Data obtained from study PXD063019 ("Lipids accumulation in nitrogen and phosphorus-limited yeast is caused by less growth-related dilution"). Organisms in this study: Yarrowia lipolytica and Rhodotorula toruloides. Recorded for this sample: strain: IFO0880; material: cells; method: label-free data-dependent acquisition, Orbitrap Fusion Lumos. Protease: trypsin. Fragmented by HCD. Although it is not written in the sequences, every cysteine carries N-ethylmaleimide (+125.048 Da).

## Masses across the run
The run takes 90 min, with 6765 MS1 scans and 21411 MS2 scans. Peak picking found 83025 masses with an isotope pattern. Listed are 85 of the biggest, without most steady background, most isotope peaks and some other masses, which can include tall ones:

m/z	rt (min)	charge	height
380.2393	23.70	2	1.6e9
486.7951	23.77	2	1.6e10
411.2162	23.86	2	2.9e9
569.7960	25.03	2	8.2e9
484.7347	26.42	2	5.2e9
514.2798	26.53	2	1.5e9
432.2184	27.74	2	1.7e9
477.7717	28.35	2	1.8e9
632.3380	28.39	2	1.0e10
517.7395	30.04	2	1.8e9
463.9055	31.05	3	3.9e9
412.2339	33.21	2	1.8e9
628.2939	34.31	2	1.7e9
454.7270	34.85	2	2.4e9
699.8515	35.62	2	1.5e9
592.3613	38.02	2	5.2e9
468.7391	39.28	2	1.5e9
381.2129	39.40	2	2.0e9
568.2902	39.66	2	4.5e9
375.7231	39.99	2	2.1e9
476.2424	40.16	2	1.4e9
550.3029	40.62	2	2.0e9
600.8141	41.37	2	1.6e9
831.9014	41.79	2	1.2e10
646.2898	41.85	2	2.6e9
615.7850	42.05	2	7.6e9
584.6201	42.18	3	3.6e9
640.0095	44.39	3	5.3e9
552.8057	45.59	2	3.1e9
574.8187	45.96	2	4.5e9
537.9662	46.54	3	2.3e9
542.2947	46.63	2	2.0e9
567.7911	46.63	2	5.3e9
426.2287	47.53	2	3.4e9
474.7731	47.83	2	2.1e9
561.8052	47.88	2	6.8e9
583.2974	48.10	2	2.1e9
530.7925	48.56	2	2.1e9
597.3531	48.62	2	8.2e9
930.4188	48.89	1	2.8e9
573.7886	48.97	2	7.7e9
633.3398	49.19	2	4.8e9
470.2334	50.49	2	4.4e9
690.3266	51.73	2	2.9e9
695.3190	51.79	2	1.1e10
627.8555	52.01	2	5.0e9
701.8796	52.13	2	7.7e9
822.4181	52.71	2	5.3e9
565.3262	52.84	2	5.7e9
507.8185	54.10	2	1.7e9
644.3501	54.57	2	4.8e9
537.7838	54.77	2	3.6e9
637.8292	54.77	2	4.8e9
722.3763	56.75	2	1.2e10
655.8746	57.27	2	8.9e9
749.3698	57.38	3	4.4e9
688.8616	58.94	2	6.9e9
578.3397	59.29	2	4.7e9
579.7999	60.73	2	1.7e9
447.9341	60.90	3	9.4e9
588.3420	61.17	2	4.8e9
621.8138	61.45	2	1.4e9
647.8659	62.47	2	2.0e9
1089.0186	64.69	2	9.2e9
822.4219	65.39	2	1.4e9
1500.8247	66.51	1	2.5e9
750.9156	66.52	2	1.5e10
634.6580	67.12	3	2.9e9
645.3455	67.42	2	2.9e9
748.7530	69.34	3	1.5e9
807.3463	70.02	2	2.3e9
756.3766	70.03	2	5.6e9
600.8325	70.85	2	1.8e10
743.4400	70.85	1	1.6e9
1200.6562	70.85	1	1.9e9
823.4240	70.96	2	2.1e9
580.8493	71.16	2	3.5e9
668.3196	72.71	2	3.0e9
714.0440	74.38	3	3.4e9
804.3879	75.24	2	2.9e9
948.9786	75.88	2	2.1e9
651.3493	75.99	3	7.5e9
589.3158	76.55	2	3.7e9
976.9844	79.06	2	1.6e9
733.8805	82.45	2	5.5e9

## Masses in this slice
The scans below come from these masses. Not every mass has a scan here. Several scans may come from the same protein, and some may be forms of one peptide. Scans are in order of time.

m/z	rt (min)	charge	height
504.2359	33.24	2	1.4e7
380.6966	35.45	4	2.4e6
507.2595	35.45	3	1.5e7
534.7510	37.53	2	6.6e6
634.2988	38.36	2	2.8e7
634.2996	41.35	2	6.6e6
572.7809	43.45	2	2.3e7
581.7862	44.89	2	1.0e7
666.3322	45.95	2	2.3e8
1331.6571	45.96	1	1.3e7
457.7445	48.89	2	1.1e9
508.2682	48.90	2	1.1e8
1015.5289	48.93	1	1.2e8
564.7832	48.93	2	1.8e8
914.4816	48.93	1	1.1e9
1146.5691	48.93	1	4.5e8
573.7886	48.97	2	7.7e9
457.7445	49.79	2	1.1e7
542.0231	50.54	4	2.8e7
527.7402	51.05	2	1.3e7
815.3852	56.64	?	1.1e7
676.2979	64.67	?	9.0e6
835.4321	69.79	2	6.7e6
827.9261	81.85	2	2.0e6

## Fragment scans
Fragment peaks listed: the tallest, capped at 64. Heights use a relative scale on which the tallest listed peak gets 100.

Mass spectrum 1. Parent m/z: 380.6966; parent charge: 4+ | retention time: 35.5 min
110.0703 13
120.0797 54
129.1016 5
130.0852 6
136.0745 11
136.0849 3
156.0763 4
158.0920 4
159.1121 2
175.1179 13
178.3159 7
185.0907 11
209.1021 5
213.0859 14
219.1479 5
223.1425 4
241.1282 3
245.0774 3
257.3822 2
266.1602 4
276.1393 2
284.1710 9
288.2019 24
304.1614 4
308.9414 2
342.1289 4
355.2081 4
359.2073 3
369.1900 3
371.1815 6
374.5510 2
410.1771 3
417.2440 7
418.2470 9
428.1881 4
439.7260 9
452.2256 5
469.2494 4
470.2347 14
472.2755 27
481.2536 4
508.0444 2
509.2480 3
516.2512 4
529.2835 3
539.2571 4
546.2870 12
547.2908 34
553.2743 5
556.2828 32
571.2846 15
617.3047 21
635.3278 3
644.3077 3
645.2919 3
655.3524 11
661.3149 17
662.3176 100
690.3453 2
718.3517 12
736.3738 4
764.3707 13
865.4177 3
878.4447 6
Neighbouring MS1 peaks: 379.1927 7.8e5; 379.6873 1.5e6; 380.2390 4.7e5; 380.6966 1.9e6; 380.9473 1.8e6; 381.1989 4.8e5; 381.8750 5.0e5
Candidate: TTRPDFFVSNAHK
Est. probability: 99%
Marked peaks:
120.0797	imm. F
556.2828	y5
571.2846	b5
470.2347	internal-TRPD
110.0703	imm. H
718.3517	b6
655.3524	y6
185.0907	b2-H2O
284.1710	y2
130.0852	y1-NH3
553.2743	b5-H2O
452.2256	y4-NH3
129.1016	y1-H2O
355.2081	y3
539.2571	y5-NH3
266.1602	y2-H2O
469.2494	y4
865.4177	b7
410.1771	internal-SNAH
359.2073	b3
369.1900	internal-RPD

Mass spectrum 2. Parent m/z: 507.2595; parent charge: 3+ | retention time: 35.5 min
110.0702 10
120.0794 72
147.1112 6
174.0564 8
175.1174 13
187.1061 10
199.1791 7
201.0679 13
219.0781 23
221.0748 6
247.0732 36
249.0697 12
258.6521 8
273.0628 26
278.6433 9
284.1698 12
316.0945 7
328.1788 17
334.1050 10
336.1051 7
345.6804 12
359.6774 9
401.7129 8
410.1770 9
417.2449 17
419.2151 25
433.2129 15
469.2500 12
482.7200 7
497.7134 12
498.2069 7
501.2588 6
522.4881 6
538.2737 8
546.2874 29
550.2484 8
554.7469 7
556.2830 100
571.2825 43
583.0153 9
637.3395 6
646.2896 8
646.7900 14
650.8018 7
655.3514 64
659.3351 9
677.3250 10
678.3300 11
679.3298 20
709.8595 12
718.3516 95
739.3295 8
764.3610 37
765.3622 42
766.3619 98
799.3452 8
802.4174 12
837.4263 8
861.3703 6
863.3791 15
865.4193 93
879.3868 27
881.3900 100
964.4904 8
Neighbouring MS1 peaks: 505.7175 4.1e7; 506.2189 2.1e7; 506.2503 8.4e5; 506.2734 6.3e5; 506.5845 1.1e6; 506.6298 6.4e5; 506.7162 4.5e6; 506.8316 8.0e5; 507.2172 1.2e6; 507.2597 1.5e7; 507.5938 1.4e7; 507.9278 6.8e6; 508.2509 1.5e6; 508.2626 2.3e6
The same neutral mass as scan 1, in a different charge state and at about the same time. The peaks in common include scan 1's b5, b6, b7, y2, y4, y5 and y6.
Candidate: TTRPDFFVSNAHK
Est. probability: 99%
Marked peaks:
556.2830	y5
718.3516	b6
865.4193	b7
120.0794	imm. F
655.3514	y6
571.2825	b5
328.1788	y6++
433.2129	b7++
284.1698	y2
802.4174	y7
469.2500	y4
709.8595	y12++
678.3300	b12-H2O++
187.1061	internal-VS
110.0702	imm. H
410.1770	internal-SNAH
659.3351	y11++
278.6433	y5++
359.6774	b6++
538.2737	y5-H2O
401.7129	y7++
837.4263	a7
964.4904	b8
147.1112	y1
501.2588	p-H2O+++
637.3395	y6-H2O
Another precursor seems to contribute: MDSMELER, 2+, precursor 505.72. Ions: y1 175.1174, b2 247.0732, b3 334.1050, y3 417.2449, y4 546.2874, y5 677.3250, y6 764.3610, y7 879.3868

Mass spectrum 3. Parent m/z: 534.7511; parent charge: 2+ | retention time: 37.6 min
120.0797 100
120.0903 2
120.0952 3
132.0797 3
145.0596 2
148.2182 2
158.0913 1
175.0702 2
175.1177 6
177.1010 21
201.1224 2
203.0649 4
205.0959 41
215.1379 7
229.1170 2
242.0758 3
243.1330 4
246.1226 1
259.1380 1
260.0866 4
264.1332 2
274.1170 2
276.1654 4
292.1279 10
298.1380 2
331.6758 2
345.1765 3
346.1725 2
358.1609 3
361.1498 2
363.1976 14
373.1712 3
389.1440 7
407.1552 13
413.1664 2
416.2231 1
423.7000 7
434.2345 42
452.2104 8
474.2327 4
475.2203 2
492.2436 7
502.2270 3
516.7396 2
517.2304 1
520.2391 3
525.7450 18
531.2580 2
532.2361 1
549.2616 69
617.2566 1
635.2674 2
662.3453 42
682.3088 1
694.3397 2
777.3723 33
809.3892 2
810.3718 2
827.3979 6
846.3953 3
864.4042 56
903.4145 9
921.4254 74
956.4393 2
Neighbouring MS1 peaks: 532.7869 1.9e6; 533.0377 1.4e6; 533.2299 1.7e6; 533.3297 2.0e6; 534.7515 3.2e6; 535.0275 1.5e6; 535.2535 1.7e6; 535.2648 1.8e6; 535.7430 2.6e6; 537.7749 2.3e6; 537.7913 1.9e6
Candidate: FGSDLDASTR
Est. probability: 99%
Marked peaks:
120.0797	imm. F
921.4254	y9
549.2616	y5
864.4042	y8
434.2345	y4
662.3453	y6
205.0959	b2
777.3723	y7
177.1010	a2
525.7450	p-H2O++
363.1976	y3
407.1552	b4
292.1279	b3
903.4145	y9-H2O
452.2104	y9-H2O++
423.7000	y8-H2O++
389.1440	b4-H2O
492.2436	a5
175.1177	y1
276.1654	y2
203.0649	internal-SD
260.0866	internal-GSD
502.2270	b5-H2O
242.0758	internal-GSD-H2O
846.3953	y8-H2O
520.2391	b5
373.1712	internal-GSDL
201.1224	internal-DL-CO
145.0596	internal-GS
229.1170	internal-DL
331.6758	y6++
274.1170	b3-H2O
346.1725	y3-NH3
635.2674	b6
264.1332	a3
175.0702	internal-SD-CO
532.2361	y5-NH3
416.2231	y4-H2O
158.0913	y1-NH3
259.1380	y2-NH3
617.2566	b6-H2O

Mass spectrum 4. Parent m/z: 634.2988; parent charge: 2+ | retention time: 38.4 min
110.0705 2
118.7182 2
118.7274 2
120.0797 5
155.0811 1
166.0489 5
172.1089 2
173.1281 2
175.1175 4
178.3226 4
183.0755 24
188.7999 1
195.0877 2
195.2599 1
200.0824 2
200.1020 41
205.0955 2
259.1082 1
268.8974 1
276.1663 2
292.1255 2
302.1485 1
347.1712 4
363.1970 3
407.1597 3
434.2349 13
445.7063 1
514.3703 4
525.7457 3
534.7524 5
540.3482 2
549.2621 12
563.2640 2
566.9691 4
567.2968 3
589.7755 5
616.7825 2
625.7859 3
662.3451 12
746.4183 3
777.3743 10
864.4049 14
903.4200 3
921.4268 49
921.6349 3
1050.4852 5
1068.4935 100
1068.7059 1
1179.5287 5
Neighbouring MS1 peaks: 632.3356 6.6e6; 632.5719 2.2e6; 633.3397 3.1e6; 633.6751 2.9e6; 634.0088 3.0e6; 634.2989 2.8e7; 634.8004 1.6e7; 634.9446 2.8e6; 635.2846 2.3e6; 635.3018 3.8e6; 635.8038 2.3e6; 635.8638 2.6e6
Compared with scan 3, the neutral mass is about 199.10 Da heavier. Shared peaks include that scan's y2, y3, y4, y5, y6, y7, y8 and y9.
Candidate: AQFGSDLDASTR
Est. probability: 99%
Marked peaks:
1068.4935	y10
921.4268	y9
200.1020	b2
183.0755	b2-NH3
864.4049	y8
434.2349	y4
662.3451	y6
549.2621	y5
777.3743	y7
1050.4852	y10-H2O
534.7524	y10++
120.0797	imm. F
589.7755	y11-H2O++
1179.5287	y11-NH3
175.1175	y1
347.1712	b3
903.4200	y9-H2O
525.7457	y10-H2O++
363.1970	y3
625.7859	p-NH3++
205.0955	internal-FG
276.1663	y2
172.1089	a2

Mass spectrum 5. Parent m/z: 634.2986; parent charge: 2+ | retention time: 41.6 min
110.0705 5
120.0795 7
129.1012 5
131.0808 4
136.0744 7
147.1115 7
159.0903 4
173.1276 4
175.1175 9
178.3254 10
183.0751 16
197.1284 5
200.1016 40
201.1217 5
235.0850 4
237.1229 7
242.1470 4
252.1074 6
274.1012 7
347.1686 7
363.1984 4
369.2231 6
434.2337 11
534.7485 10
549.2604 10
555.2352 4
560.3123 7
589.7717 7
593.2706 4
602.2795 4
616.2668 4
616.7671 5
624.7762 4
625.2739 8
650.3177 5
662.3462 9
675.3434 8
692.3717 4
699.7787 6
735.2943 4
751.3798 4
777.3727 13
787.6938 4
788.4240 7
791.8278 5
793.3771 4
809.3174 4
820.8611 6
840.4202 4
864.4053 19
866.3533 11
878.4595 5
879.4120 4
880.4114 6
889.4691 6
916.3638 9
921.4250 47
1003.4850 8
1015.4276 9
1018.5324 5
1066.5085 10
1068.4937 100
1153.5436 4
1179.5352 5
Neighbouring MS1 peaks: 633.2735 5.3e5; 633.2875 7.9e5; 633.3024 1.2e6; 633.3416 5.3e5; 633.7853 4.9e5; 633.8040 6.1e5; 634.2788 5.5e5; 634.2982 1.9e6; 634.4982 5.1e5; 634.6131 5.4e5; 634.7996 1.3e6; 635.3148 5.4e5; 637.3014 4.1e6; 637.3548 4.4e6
Same precursor as scan 4, but 3 min later. Shared peaks include scan 4's y4, y5, y6, y7, y8, y9, y10 and y10++.
Candidate: AQFGSDLDASTR
Est. probability: 99%
Marked peaks:
1068.4937	y10
921.4250	y9
200.1016	b2
864.4053	y8
183.0751	b2-NH3
777.3727	y7
434.2337	y4
534.7485	y10++
549.2604	y5
175.1175	y1
662.3462	y6
120.0795	imm. F
347.1686	b3
274.1012	internal-DAS
589.7717	y11-H2O++
1179.5352	y11-NH3
363.1984	y3

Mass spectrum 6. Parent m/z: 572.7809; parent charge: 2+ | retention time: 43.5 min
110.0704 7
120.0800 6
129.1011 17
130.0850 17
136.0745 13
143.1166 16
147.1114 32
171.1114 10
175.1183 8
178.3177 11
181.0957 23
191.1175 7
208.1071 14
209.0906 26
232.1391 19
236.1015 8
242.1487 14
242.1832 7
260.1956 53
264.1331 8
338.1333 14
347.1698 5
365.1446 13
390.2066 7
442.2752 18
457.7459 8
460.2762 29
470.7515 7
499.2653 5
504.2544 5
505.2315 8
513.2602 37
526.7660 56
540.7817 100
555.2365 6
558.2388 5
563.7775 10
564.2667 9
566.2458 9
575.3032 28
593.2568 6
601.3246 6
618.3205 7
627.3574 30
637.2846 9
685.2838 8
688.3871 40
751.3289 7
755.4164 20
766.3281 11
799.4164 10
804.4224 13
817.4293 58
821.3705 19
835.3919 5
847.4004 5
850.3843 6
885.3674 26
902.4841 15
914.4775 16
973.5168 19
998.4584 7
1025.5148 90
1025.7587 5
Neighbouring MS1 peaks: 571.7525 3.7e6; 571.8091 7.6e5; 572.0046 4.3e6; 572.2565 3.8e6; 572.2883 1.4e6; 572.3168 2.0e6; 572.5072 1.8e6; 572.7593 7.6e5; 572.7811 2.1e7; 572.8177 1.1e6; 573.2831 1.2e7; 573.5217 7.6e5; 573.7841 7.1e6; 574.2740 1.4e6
Candidate: M[Oxidation]T[Dehydrated]PELDAEIK
Est. probability: 90%
Marked peaks:
540.7817	p-CH4SO++
817.4293	y7
260.1956	y2
688.3871	y6
147.1114	y1
460.2762	y4
575.3032	y5
885.3674	b8
821.3705	b8-CH4SO
130.0850	y1-NH3
129.1011	y1-H2O
914.4775	y8
799.4164	y7-H2O
563.7775	p-H2O++
564.2667	p-NH3++
685.2838	b6
457.7459	y8++
264.1331	b3-CH4SO
998.4584	b9
499.2653	y9++

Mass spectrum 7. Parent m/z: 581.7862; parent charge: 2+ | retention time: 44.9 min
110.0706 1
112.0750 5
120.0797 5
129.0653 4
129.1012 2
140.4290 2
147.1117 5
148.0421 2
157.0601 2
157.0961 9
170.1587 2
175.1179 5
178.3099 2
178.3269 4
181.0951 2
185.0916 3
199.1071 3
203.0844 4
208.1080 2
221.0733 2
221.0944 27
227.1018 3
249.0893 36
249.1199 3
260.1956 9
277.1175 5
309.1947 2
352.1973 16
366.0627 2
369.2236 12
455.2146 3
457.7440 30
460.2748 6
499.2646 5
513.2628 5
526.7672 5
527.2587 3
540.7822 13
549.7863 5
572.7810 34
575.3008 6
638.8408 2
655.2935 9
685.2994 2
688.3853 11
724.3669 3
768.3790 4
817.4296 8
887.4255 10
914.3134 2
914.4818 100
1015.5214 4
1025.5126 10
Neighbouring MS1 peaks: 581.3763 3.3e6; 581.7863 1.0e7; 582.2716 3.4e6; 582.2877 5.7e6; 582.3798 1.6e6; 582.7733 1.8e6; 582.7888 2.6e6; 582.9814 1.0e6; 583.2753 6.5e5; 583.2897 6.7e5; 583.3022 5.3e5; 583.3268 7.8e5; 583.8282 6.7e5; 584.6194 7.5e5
Against scan 6, this peptide measures about 18.01 Da heavier. Shared peaks include that scan's y1, y2, y4, y5, y6, y7, y8 and y8++.
Candidate: M[Oxidation]TPELDAEIK
Est. probability: 99%
Marked peaks:
914.4818	y8
249.0893	b2
572.7810	p-H2O++
457.7440	y8++
221.0944	a2
688.3853	y6
260.1956	y2
655.2935	internal-PELDAE
817.4296	y7
460.2748	y4
575.3008	y5
147.1117	y1
549.7863	p-CH4SO++
499.2646	y9-H2O++
1015.5214	y9
227.1018	internal-PE
455.2146	internal-PELD
185.0916	b2-CH4SO
199.1071	internal-TP
129.1012	y1-H2O
181.0951	internal-TP-H2O

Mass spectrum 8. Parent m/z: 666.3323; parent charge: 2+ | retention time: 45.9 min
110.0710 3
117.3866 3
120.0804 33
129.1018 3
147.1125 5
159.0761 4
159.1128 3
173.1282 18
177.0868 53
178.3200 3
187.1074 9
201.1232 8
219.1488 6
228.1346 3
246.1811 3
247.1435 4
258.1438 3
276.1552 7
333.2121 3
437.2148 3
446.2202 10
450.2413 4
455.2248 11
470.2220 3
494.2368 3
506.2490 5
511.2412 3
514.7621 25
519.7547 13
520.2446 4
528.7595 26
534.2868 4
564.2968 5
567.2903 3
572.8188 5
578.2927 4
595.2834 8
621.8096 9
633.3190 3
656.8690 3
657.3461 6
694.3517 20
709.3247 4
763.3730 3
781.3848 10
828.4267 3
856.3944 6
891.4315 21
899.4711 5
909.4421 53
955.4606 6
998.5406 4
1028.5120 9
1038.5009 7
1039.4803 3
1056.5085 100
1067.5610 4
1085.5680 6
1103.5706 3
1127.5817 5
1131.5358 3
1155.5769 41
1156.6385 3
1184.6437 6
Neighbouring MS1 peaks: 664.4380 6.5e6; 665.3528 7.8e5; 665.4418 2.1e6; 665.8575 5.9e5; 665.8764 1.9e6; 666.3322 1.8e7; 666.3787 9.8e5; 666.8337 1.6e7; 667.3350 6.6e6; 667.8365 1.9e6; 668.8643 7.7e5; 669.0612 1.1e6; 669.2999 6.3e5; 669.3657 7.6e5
Candidate: TVQEHVSQFVSA
Est. probability: 99%
Marked peaks:
1056.5085	b9
909.4421	b8
177.0868	y2
1155.5769	b10
120.0804	imm. F
528.7595	b9++
891.4315	b8-H2O
694.3517	b6
173.1282	a2
519.7547	b9-H2O++
455.2248	b8++
781.3848	b7
446.2202	b8-H2O++
621.8096	b11++
1028.5120	a9
187.1074	internal-VS
595.2834	b5
201.1232	b2
276.1552	y3
1038.5009	b9-H2O
219.1488	internal-FV-CO
1127.5817	a10
578.2927	b10++
159.0761	y2-H2O
520.2446	b9-NH3++
247.1435	internal-FV
1131.5358	y10
1039.4803	b9-NH3
228.1346	internal-VQ
159.1128	internal-VS-CO
763.3730	b7-H2O
567.2903	a5
258.1438	y3-H2O
494.2368	internal-VQEH
110.0710	imm. H
Another precursor seems to contribute: RPLNEFAAVSVK, 2+, precursor 665.88. Ions: y1 147.1125, y2 246.1811, y3 333.2121, b8 899.4711, b9 998.5406, b10 1085.5680, b11 1184.6437

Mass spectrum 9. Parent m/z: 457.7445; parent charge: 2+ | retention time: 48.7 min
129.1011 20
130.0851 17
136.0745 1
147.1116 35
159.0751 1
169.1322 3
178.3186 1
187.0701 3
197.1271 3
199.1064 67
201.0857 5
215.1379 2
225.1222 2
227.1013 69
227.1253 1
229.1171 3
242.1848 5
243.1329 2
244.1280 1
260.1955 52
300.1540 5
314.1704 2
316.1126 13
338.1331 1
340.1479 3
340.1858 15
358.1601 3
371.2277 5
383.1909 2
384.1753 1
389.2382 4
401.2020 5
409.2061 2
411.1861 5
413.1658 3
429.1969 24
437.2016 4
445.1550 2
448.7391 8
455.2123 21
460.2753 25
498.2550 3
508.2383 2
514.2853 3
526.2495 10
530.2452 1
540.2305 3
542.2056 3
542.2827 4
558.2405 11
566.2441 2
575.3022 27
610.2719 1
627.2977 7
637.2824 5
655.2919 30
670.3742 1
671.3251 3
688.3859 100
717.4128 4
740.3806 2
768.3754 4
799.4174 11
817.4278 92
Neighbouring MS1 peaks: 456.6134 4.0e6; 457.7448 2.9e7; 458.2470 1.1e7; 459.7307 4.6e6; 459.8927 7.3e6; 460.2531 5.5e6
Compared with scan 7, this peptide measures about 248.08 Da lighter. Recurring here: that scan's y1, y2, y4, y5, y6 and y7.
Candidate: PELDAEIK
Est. probability: 99%
Marked peaks:
688.3859	y6
817.4278	y7
227.1013	b2
199.1064	a2
260.1955	y2
147.1116	y1
655.2919	b6
575.3022	y5
460.2753	y4
429.1969	internal-ELDA
455.2123	b4
129.1011	y1-H2O
130.0851	y1-NH3
340.1858	b3
316.1126	internal-DAE
799.4174	y7-H2O
526.2495	b5
448.7391	p-H2O++
627.2977	a6
201.0857	internal-AE
637.2824	b6-H2O
300.1540	internal-LDA
242.1848	y2-H2O
371.2277	y3-H2O
389.2382	y3
437.2016	b4-H2O
768.3754	b7
498.2550	a5
340.1479	internal-ELD-H2O
229.1171	internal-LD
187.0701	internal-DA
358.1601	internal-ELD
314.1704	internal-AEI
215.1379	internal-EL-CO
243.1329	internal-EL
740.3806	a7
508.2383	b5-H2O
225.1222	internal-EL-H2O
159.0751	internal-DA-CO
670.3742	y6-H2O

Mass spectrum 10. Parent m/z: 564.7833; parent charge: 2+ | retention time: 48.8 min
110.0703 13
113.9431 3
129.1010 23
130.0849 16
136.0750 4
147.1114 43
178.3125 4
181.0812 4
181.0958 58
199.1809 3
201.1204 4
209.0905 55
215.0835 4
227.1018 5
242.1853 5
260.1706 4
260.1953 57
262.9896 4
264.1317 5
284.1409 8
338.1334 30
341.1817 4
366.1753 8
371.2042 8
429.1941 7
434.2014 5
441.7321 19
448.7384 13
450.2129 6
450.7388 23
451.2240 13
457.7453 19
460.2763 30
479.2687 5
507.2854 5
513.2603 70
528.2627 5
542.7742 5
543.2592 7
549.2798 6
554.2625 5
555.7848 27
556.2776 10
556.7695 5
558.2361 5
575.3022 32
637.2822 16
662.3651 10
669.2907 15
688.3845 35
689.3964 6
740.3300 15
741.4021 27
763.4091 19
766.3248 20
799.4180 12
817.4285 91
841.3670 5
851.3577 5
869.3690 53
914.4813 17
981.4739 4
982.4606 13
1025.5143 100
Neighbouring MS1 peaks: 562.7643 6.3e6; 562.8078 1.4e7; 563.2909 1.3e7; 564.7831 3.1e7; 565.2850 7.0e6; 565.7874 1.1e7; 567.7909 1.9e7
Relative to scan 6, this peptide measures about 16.00 Da lighter. The peaks in common include that scan's y1, y2, y4, y5, y6, y7, y8 and y8++. Shifted by that mass: that scan's b6 to 669.2907, b8 to 869.3690, b9 to 982.4606.
Candidate: MT[Dehydrated]PELDAEIK
Est. probability: 90%
Marked peaks:
817.4285	y7
181.0958	internal-T[Dehydrated]P
260.1953	y2
209.0905	internal-PE-H2O
869.3690	b8
147.1114	y1
688.3845	y6
575.3022	y5
460.2763	y4
555.7848	p-H2O++
129.1010	y1-H2O
457.7453	y8++
914.4813	y8
130.0849	y1-NH3
740.3300	b7
669.2907	b6
982.4606	b9
448.7384	y8-H2O++
799.4180	y7-H2O
284.1409	a3
429.1941	internal-ELDA
242.1853	y2-H2O
851.3577	b8-H2O
227.1018	internal-PE
554.2625	b5
215.0835	b2

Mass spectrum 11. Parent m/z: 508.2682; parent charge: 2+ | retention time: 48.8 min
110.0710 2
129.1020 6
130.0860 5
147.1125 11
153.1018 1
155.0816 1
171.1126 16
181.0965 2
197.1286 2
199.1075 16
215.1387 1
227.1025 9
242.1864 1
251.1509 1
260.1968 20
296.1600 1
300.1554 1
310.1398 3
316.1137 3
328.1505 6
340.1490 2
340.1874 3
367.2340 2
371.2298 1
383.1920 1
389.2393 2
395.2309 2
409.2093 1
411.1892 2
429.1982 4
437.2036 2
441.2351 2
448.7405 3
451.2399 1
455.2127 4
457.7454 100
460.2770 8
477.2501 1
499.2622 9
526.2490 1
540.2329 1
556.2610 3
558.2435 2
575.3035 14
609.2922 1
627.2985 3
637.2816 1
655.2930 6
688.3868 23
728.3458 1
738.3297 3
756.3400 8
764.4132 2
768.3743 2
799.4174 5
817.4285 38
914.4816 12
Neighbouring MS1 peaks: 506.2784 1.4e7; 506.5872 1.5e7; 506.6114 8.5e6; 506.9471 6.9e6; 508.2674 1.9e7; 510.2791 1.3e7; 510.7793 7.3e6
Compared with scan 9, the neutral mass is about 101.05 Da heavier. The two peak together, so the shorter may have broken off the longer in the ion source. Shared peaks include scan 9's y1, y2, y3, y4, y5, y6 and y7. Moved by the same mass: scan 9's b2 to 328.1505 (b3 here), b3 to 441.2351 (b4 here), b4 to 556.2610 (b5 here), b5 to 627.2985 (b6 here), b6 to 756.3400 (b7 here).
Candidate: TPELDAEIK
Est. probability: 99%
Marked peaks:
457.7454	y8++
817.4285	y7
688.3868	y6
260.1968	y2
199.1075	b2
171.1126	a2
575.3035	y5
914.4816	y8
147.1125	y1
227.1025	internal-PE
499.2622	p-H2O++
460.2770	y4
756.3400	b7
328.1505	b3
655.2930	internal-PELDAE
129.1020	y1-H2O
799.4174	y7-H2O
130.0860	y1-NH3
455.2127	internal-PELD
429.1982	internal-ELDA
448.7405	y8-H2O++
738.3297	b7-H2O
340.1874	internal-PEL
556.2610	b5
627.2985	b6
310.1398	b3-H2O
316.1137	internal-DAE
389.2393	y3
441.2351	b4
181.0965	b2-H2O
371.2298	y3-H2O
609.2922	b6-H2O
242.1864	y2-H2O
526.2490	internal-PELDA
300.1554	a3
728.3458	a7

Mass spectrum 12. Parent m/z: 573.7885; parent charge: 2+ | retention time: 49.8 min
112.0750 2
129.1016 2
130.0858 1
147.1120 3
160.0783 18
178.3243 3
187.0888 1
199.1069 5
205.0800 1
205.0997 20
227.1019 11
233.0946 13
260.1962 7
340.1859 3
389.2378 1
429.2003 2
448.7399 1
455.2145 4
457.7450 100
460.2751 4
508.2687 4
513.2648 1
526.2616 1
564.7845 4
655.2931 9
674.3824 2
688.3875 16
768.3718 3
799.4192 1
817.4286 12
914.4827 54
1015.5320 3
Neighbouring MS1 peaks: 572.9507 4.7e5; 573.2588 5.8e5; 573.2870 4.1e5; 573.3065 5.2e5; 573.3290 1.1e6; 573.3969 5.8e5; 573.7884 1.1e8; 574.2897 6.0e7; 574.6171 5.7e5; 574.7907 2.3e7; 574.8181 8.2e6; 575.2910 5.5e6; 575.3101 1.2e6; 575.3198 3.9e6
Against scan 7, the neutral mass is about 16.00 Da lighter. Recurring here: scan 7's y1, y2, y4, y6, y7, y8, y8++ and y9. Moved by the same mass: that scan's b2 to 233.0946.
Candidate: MTPELDAEIK
Est. probability: 99%
Marked peaks:
457.7450	y8++
914.4827	y8
205.0997	a2
688.3875	y6
233.0946	b2
817.4286	y7
227.1019	internal-PE
655.2931	internal-PELDAE
260.1962	y2
199.1069	internal-TP
460.2751	y4
564.7845	p-H2O++
508.2687	y9++
455.2145	internal-PELD
1015.5320	y9
147.1120	y1
340.1859	internal-PEL
429.2003	internal-ELDA
129.1016	y1-H2O
448.7399	y8-H2O++
799.4192	y7-H2O
130.0858	y1-NH3
389.2378	y3

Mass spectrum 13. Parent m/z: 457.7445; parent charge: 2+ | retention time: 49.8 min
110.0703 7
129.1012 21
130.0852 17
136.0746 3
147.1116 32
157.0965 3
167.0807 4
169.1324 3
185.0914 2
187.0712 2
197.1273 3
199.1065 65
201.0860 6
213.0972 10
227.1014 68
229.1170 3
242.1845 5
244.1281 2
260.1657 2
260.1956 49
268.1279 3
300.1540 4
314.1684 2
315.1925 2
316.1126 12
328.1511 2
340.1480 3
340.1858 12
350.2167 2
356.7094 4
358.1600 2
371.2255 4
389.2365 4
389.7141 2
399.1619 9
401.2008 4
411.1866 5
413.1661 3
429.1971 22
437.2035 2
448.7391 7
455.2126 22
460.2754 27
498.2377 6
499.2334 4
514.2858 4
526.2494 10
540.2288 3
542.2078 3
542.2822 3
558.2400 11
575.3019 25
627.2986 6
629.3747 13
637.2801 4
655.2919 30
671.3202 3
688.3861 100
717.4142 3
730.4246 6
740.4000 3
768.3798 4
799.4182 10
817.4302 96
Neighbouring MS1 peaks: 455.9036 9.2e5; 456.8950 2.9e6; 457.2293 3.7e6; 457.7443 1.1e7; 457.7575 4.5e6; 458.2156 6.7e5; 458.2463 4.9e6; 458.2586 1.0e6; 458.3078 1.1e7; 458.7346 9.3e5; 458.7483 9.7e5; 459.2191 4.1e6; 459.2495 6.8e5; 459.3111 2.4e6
Same precursor as scan 9. The peaks in common include that scan's b7, y1, y2, y3, y4, y5, y6 and y7.
Candidate: PELDAEIK
Est. probability: 99%
Marked peaks:
688.3861	y6
817.4302	y7
227.1014	b2
199.1065	a2
260.1956	y2
147.1116	y1
655.2919	b6
460.2754	y4
575.3019	y5
455.2126	b4
429.1971	internal-ELDA
129.1012	y1-H2O
130.0852	y1-NH3
340.1858	b3
316.1126	internal-DAE
799.4182	y7-H2O
526.2494	b5
448.7391	p-H2O++
627.2986	a6
201.0860	internal-AE
242.1845	y2-H2O
389.2365	y3
300.1540	internal-LDA
768.3798	b7
371.2255	y3-H2O
637.2801	b6-H2O
340.1480	internal-ELD-H2O
229.1170	internal-LD
437.2035	b4-H2O
314.1684	internal-AEI
358.1600	internal-ELD
187.0712	internal-DA

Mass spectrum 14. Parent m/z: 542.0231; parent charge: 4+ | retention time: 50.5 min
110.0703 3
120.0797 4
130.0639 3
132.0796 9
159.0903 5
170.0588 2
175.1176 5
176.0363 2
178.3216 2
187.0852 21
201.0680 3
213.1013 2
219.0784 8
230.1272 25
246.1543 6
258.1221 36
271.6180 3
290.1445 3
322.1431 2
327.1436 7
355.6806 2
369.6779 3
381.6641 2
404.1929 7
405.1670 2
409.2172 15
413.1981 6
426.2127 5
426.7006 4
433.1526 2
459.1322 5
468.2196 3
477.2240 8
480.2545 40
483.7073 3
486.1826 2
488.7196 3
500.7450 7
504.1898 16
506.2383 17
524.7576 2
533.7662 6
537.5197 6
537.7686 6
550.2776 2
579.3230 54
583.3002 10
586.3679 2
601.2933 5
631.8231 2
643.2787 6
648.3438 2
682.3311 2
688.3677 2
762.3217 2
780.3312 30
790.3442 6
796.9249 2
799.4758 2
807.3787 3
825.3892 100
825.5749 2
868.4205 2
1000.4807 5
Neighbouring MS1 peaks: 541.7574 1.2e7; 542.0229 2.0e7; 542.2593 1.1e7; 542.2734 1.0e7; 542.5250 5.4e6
Candidate: RLSEDHNTIVPIFTHDDR
Est. probability: 99%
Marked peaks:
583.3002	b10++
477.2240	b8++
500.7450	y8++
790.3442	y6
537.5197	p-H2O++++
533.7662	b9++
643.2787	y5
537.7686	p-NH3++++
1000.4807	y8
601.2933	b5
175.1176	y1
120.0797	imm. F
426.7006	b7++
290.1445	y2
110.0703	imm. H
271.6180	y4++
369.6779	b6++
468.2196	b8-H2O++
688.3677	b12++
524.7576	b9-H2O++
405.1670	y3
631.8231	b11++
550.2776	y9++
322.1431	y5++
648.3438	y11-H2O++

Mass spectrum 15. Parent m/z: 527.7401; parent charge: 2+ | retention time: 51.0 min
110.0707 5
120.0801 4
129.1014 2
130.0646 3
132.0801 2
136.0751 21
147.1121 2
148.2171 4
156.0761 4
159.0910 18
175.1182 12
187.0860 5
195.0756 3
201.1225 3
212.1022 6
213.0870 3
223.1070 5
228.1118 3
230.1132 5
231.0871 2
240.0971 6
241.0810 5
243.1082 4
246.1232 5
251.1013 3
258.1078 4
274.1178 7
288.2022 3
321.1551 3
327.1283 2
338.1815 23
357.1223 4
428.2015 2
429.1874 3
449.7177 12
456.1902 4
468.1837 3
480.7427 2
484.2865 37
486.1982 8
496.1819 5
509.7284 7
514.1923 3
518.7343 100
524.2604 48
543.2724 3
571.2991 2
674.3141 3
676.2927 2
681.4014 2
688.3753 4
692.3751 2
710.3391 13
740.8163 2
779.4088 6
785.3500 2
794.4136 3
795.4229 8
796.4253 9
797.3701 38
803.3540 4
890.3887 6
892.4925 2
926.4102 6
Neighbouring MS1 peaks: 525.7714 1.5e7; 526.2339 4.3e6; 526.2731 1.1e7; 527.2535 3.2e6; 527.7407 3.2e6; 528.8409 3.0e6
Candidate: QESWWYR
Est. probability: 99%
Marked peaks:
518.7343	p-H2O++
524.2604	y3
797.3701	y5
338.1815	y2
136.0751	imm. Y
159.0910	imm. W
710.3391	y4
175.1182	y1
274.1178	internal-SW
240.0971	b2-H2O
926.4102	y6
230.1132	a2
241.0810	b2-NH3
246.1232	internal-SW-CO
258.1078	b2
514.1923	b4-NH3
321.1551	y2-NH3
327.1283	b3-H2O

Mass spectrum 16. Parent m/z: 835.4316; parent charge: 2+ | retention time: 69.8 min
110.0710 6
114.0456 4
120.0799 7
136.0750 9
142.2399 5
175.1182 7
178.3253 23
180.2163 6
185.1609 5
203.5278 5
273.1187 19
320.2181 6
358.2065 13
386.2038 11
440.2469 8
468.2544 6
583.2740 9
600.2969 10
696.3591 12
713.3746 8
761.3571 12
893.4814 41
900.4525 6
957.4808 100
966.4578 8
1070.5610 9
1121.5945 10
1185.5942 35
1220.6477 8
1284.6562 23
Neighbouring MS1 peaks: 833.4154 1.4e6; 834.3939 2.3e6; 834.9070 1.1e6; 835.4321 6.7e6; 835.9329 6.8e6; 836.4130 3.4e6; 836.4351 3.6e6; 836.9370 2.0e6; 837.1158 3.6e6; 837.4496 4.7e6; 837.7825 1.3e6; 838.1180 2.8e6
Candidate: TGNIVDIPVGPDM[Oxidation]LGR
Est. probability: 90%
Marked peaks:
957.4808	y9
893.4814	y9-CH4SO
1185.5942	y11
1284.6562	y12
273.1187	b3
358.2065	a4
696.3591	b7-NH3
761.3571	y7
386.2038	b4
600.2969	b6
1121.5945	y11-CH4SO
1070.5610	y10
583.2740	b6-NH3
713.3746	b7
175.1182	y1

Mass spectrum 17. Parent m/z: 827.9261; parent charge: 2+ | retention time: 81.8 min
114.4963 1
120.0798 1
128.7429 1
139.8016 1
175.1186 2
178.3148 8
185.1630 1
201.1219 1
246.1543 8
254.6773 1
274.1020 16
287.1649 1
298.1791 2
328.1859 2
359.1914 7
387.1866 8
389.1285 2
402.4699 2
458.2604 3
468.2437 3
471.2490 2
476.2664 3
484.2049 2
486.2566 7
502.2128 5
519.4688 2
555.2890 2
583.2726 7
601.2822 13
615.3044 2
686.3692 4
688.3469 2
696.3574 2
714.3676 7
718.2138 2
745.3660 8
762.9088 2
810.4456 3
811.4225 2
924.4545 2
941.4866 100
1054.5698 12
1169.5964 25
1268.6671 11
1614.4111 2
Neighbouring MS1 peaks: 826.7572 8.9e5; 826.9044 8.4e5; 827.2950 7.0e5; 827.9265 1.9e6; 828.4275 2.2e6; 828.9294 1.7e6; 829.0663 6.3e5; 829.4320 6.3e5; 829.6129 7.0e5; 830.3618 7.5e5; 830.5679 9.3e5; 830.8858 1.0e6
Candidate: TGN[Deamidated]IVDIPVGPDMLGR
Est. probability: 95%
Marked peaks:
941.4866	y9
1169.5964	y11
274.1020	b3
601.2822	b6
1054.5698	y10
1268.6671	y12
387.1866	b4
745.3660	y7
714.3676	b7
583.2726	b6-H2O
359.1914	a4
486.2566	b5
686.3692	a7
458.2604	a5
476.2664	y4
468.2437	b5-H2O
696.3574	b7-H2O
688.3469	y6
811.4225	b8
471.2490	y9++
328.1859	internal-N[Deamidated]IV
924.4545	y9-NH3
175.1186	y1

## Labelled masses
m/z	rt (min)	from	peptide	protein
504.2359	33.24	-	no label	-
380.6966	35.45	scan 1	TTRPDFFVSNAHK	Pyridoxal phosphate-dependent transferase (A0A0K3CPL2)
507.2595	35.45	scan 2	TTRPDFFVSNAHK	Pyridoxal phosphate-dependent transferase (A0A0K3CPL2)
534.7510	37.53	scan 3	FGSDLDASTR	ATP synthase subunit alpha (A0A2T0A358)
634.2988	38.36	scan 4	AQFGSDLDASTR	ATP synthase subunit alpha (A0A2T0A358)
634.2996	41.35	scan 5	AQFGSDLDASTR	ATP synthase subunit alpha (A0A2T0A358)
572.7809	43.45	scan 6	M[Oxidation]T[Dehydrated]PELDAEIK	ATP synthase subunit alpha (A0A2T0A358)
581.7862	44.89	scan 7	M[Oxidation]TPELDAEIK	ATP synthase subunit alpha (A0A2T0A358)
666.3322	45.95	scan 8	TVQEHVSQFVSA	ATP synthase subunit alpha (A0A2T0A358)
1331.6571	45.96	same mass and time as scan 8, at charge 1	TVQEHVSQFVSA	ATP synthase subunit alpha (A0A2T0A358)
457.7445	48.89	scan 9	PELDAEIK	ATP synthase subunit alpha (A0A2T0A358)
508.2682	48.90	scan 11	TPELDAEIK	ATP synthase subunit alpha (A0A2T0A358)
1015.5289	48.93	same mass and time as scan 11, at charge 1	TPELDAEIK	ATP synthase subunit alpha (A0A2T0A358)
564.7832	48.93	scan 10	MT[Dehydrated]PELDAEIK	ATP synthase subunit alpha (A0A2T0A358)
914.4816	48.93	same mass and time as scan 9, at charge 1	PELDAEIK	ATP synthase subunit alpha (A0A2T0A358)
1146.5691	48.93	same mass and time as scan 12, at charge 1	MTPELDAEIK	ATP synthase subunit alpha (A0A2T0A358)
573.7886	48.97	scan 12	MTPELDAEIK	ATP synthase subunit alpha (A0A2T0A358)
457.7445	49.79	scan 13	PELDAEIK	ATP synthase subunit alpha (A0A2T0A358)
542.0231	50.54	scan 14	RLSEDHNTIVPIFTHDDR	Pyridoxal phosphate-dependent transferase (A0A0K3CPL2)
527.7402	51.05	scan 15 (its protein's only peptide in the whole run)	QESWWYR	TLC domain-domain containing protein (A0A2S9ZWM6) (rests on one peptide)
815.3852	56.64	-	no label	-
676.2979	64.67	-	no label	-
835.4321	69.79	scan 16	TGNIVDIPVGPDM[Oxidation]LGR	ATP synthase subunit alpha (A0A2T0A358)
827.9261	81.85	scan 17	TGN[Deamidated]IVDIPVGPDMLGR	ATP synthase subunit alpha (A0A2T0A358)

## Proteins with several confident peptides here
- Scans 1, 2 and 14: 2 peptides of Pyridoxal phosphate-dependent transferase (FGENESH: predicted gene_15.60, A0A0K3CPL2). These scans cover residues 429-441 and 585-602 of its 655 residues.
- Scans 3, 4, 5, 6, 7, 8, 9, 10, 11, 12, 13, 16 and 17: 7 peptides of ATP synthase subunit alpha (AAT19DRAFT_16359, A0A2T0A358). These scans cover residues 117-132, 430-441, 513-522 and 524-535 of its 535 residues.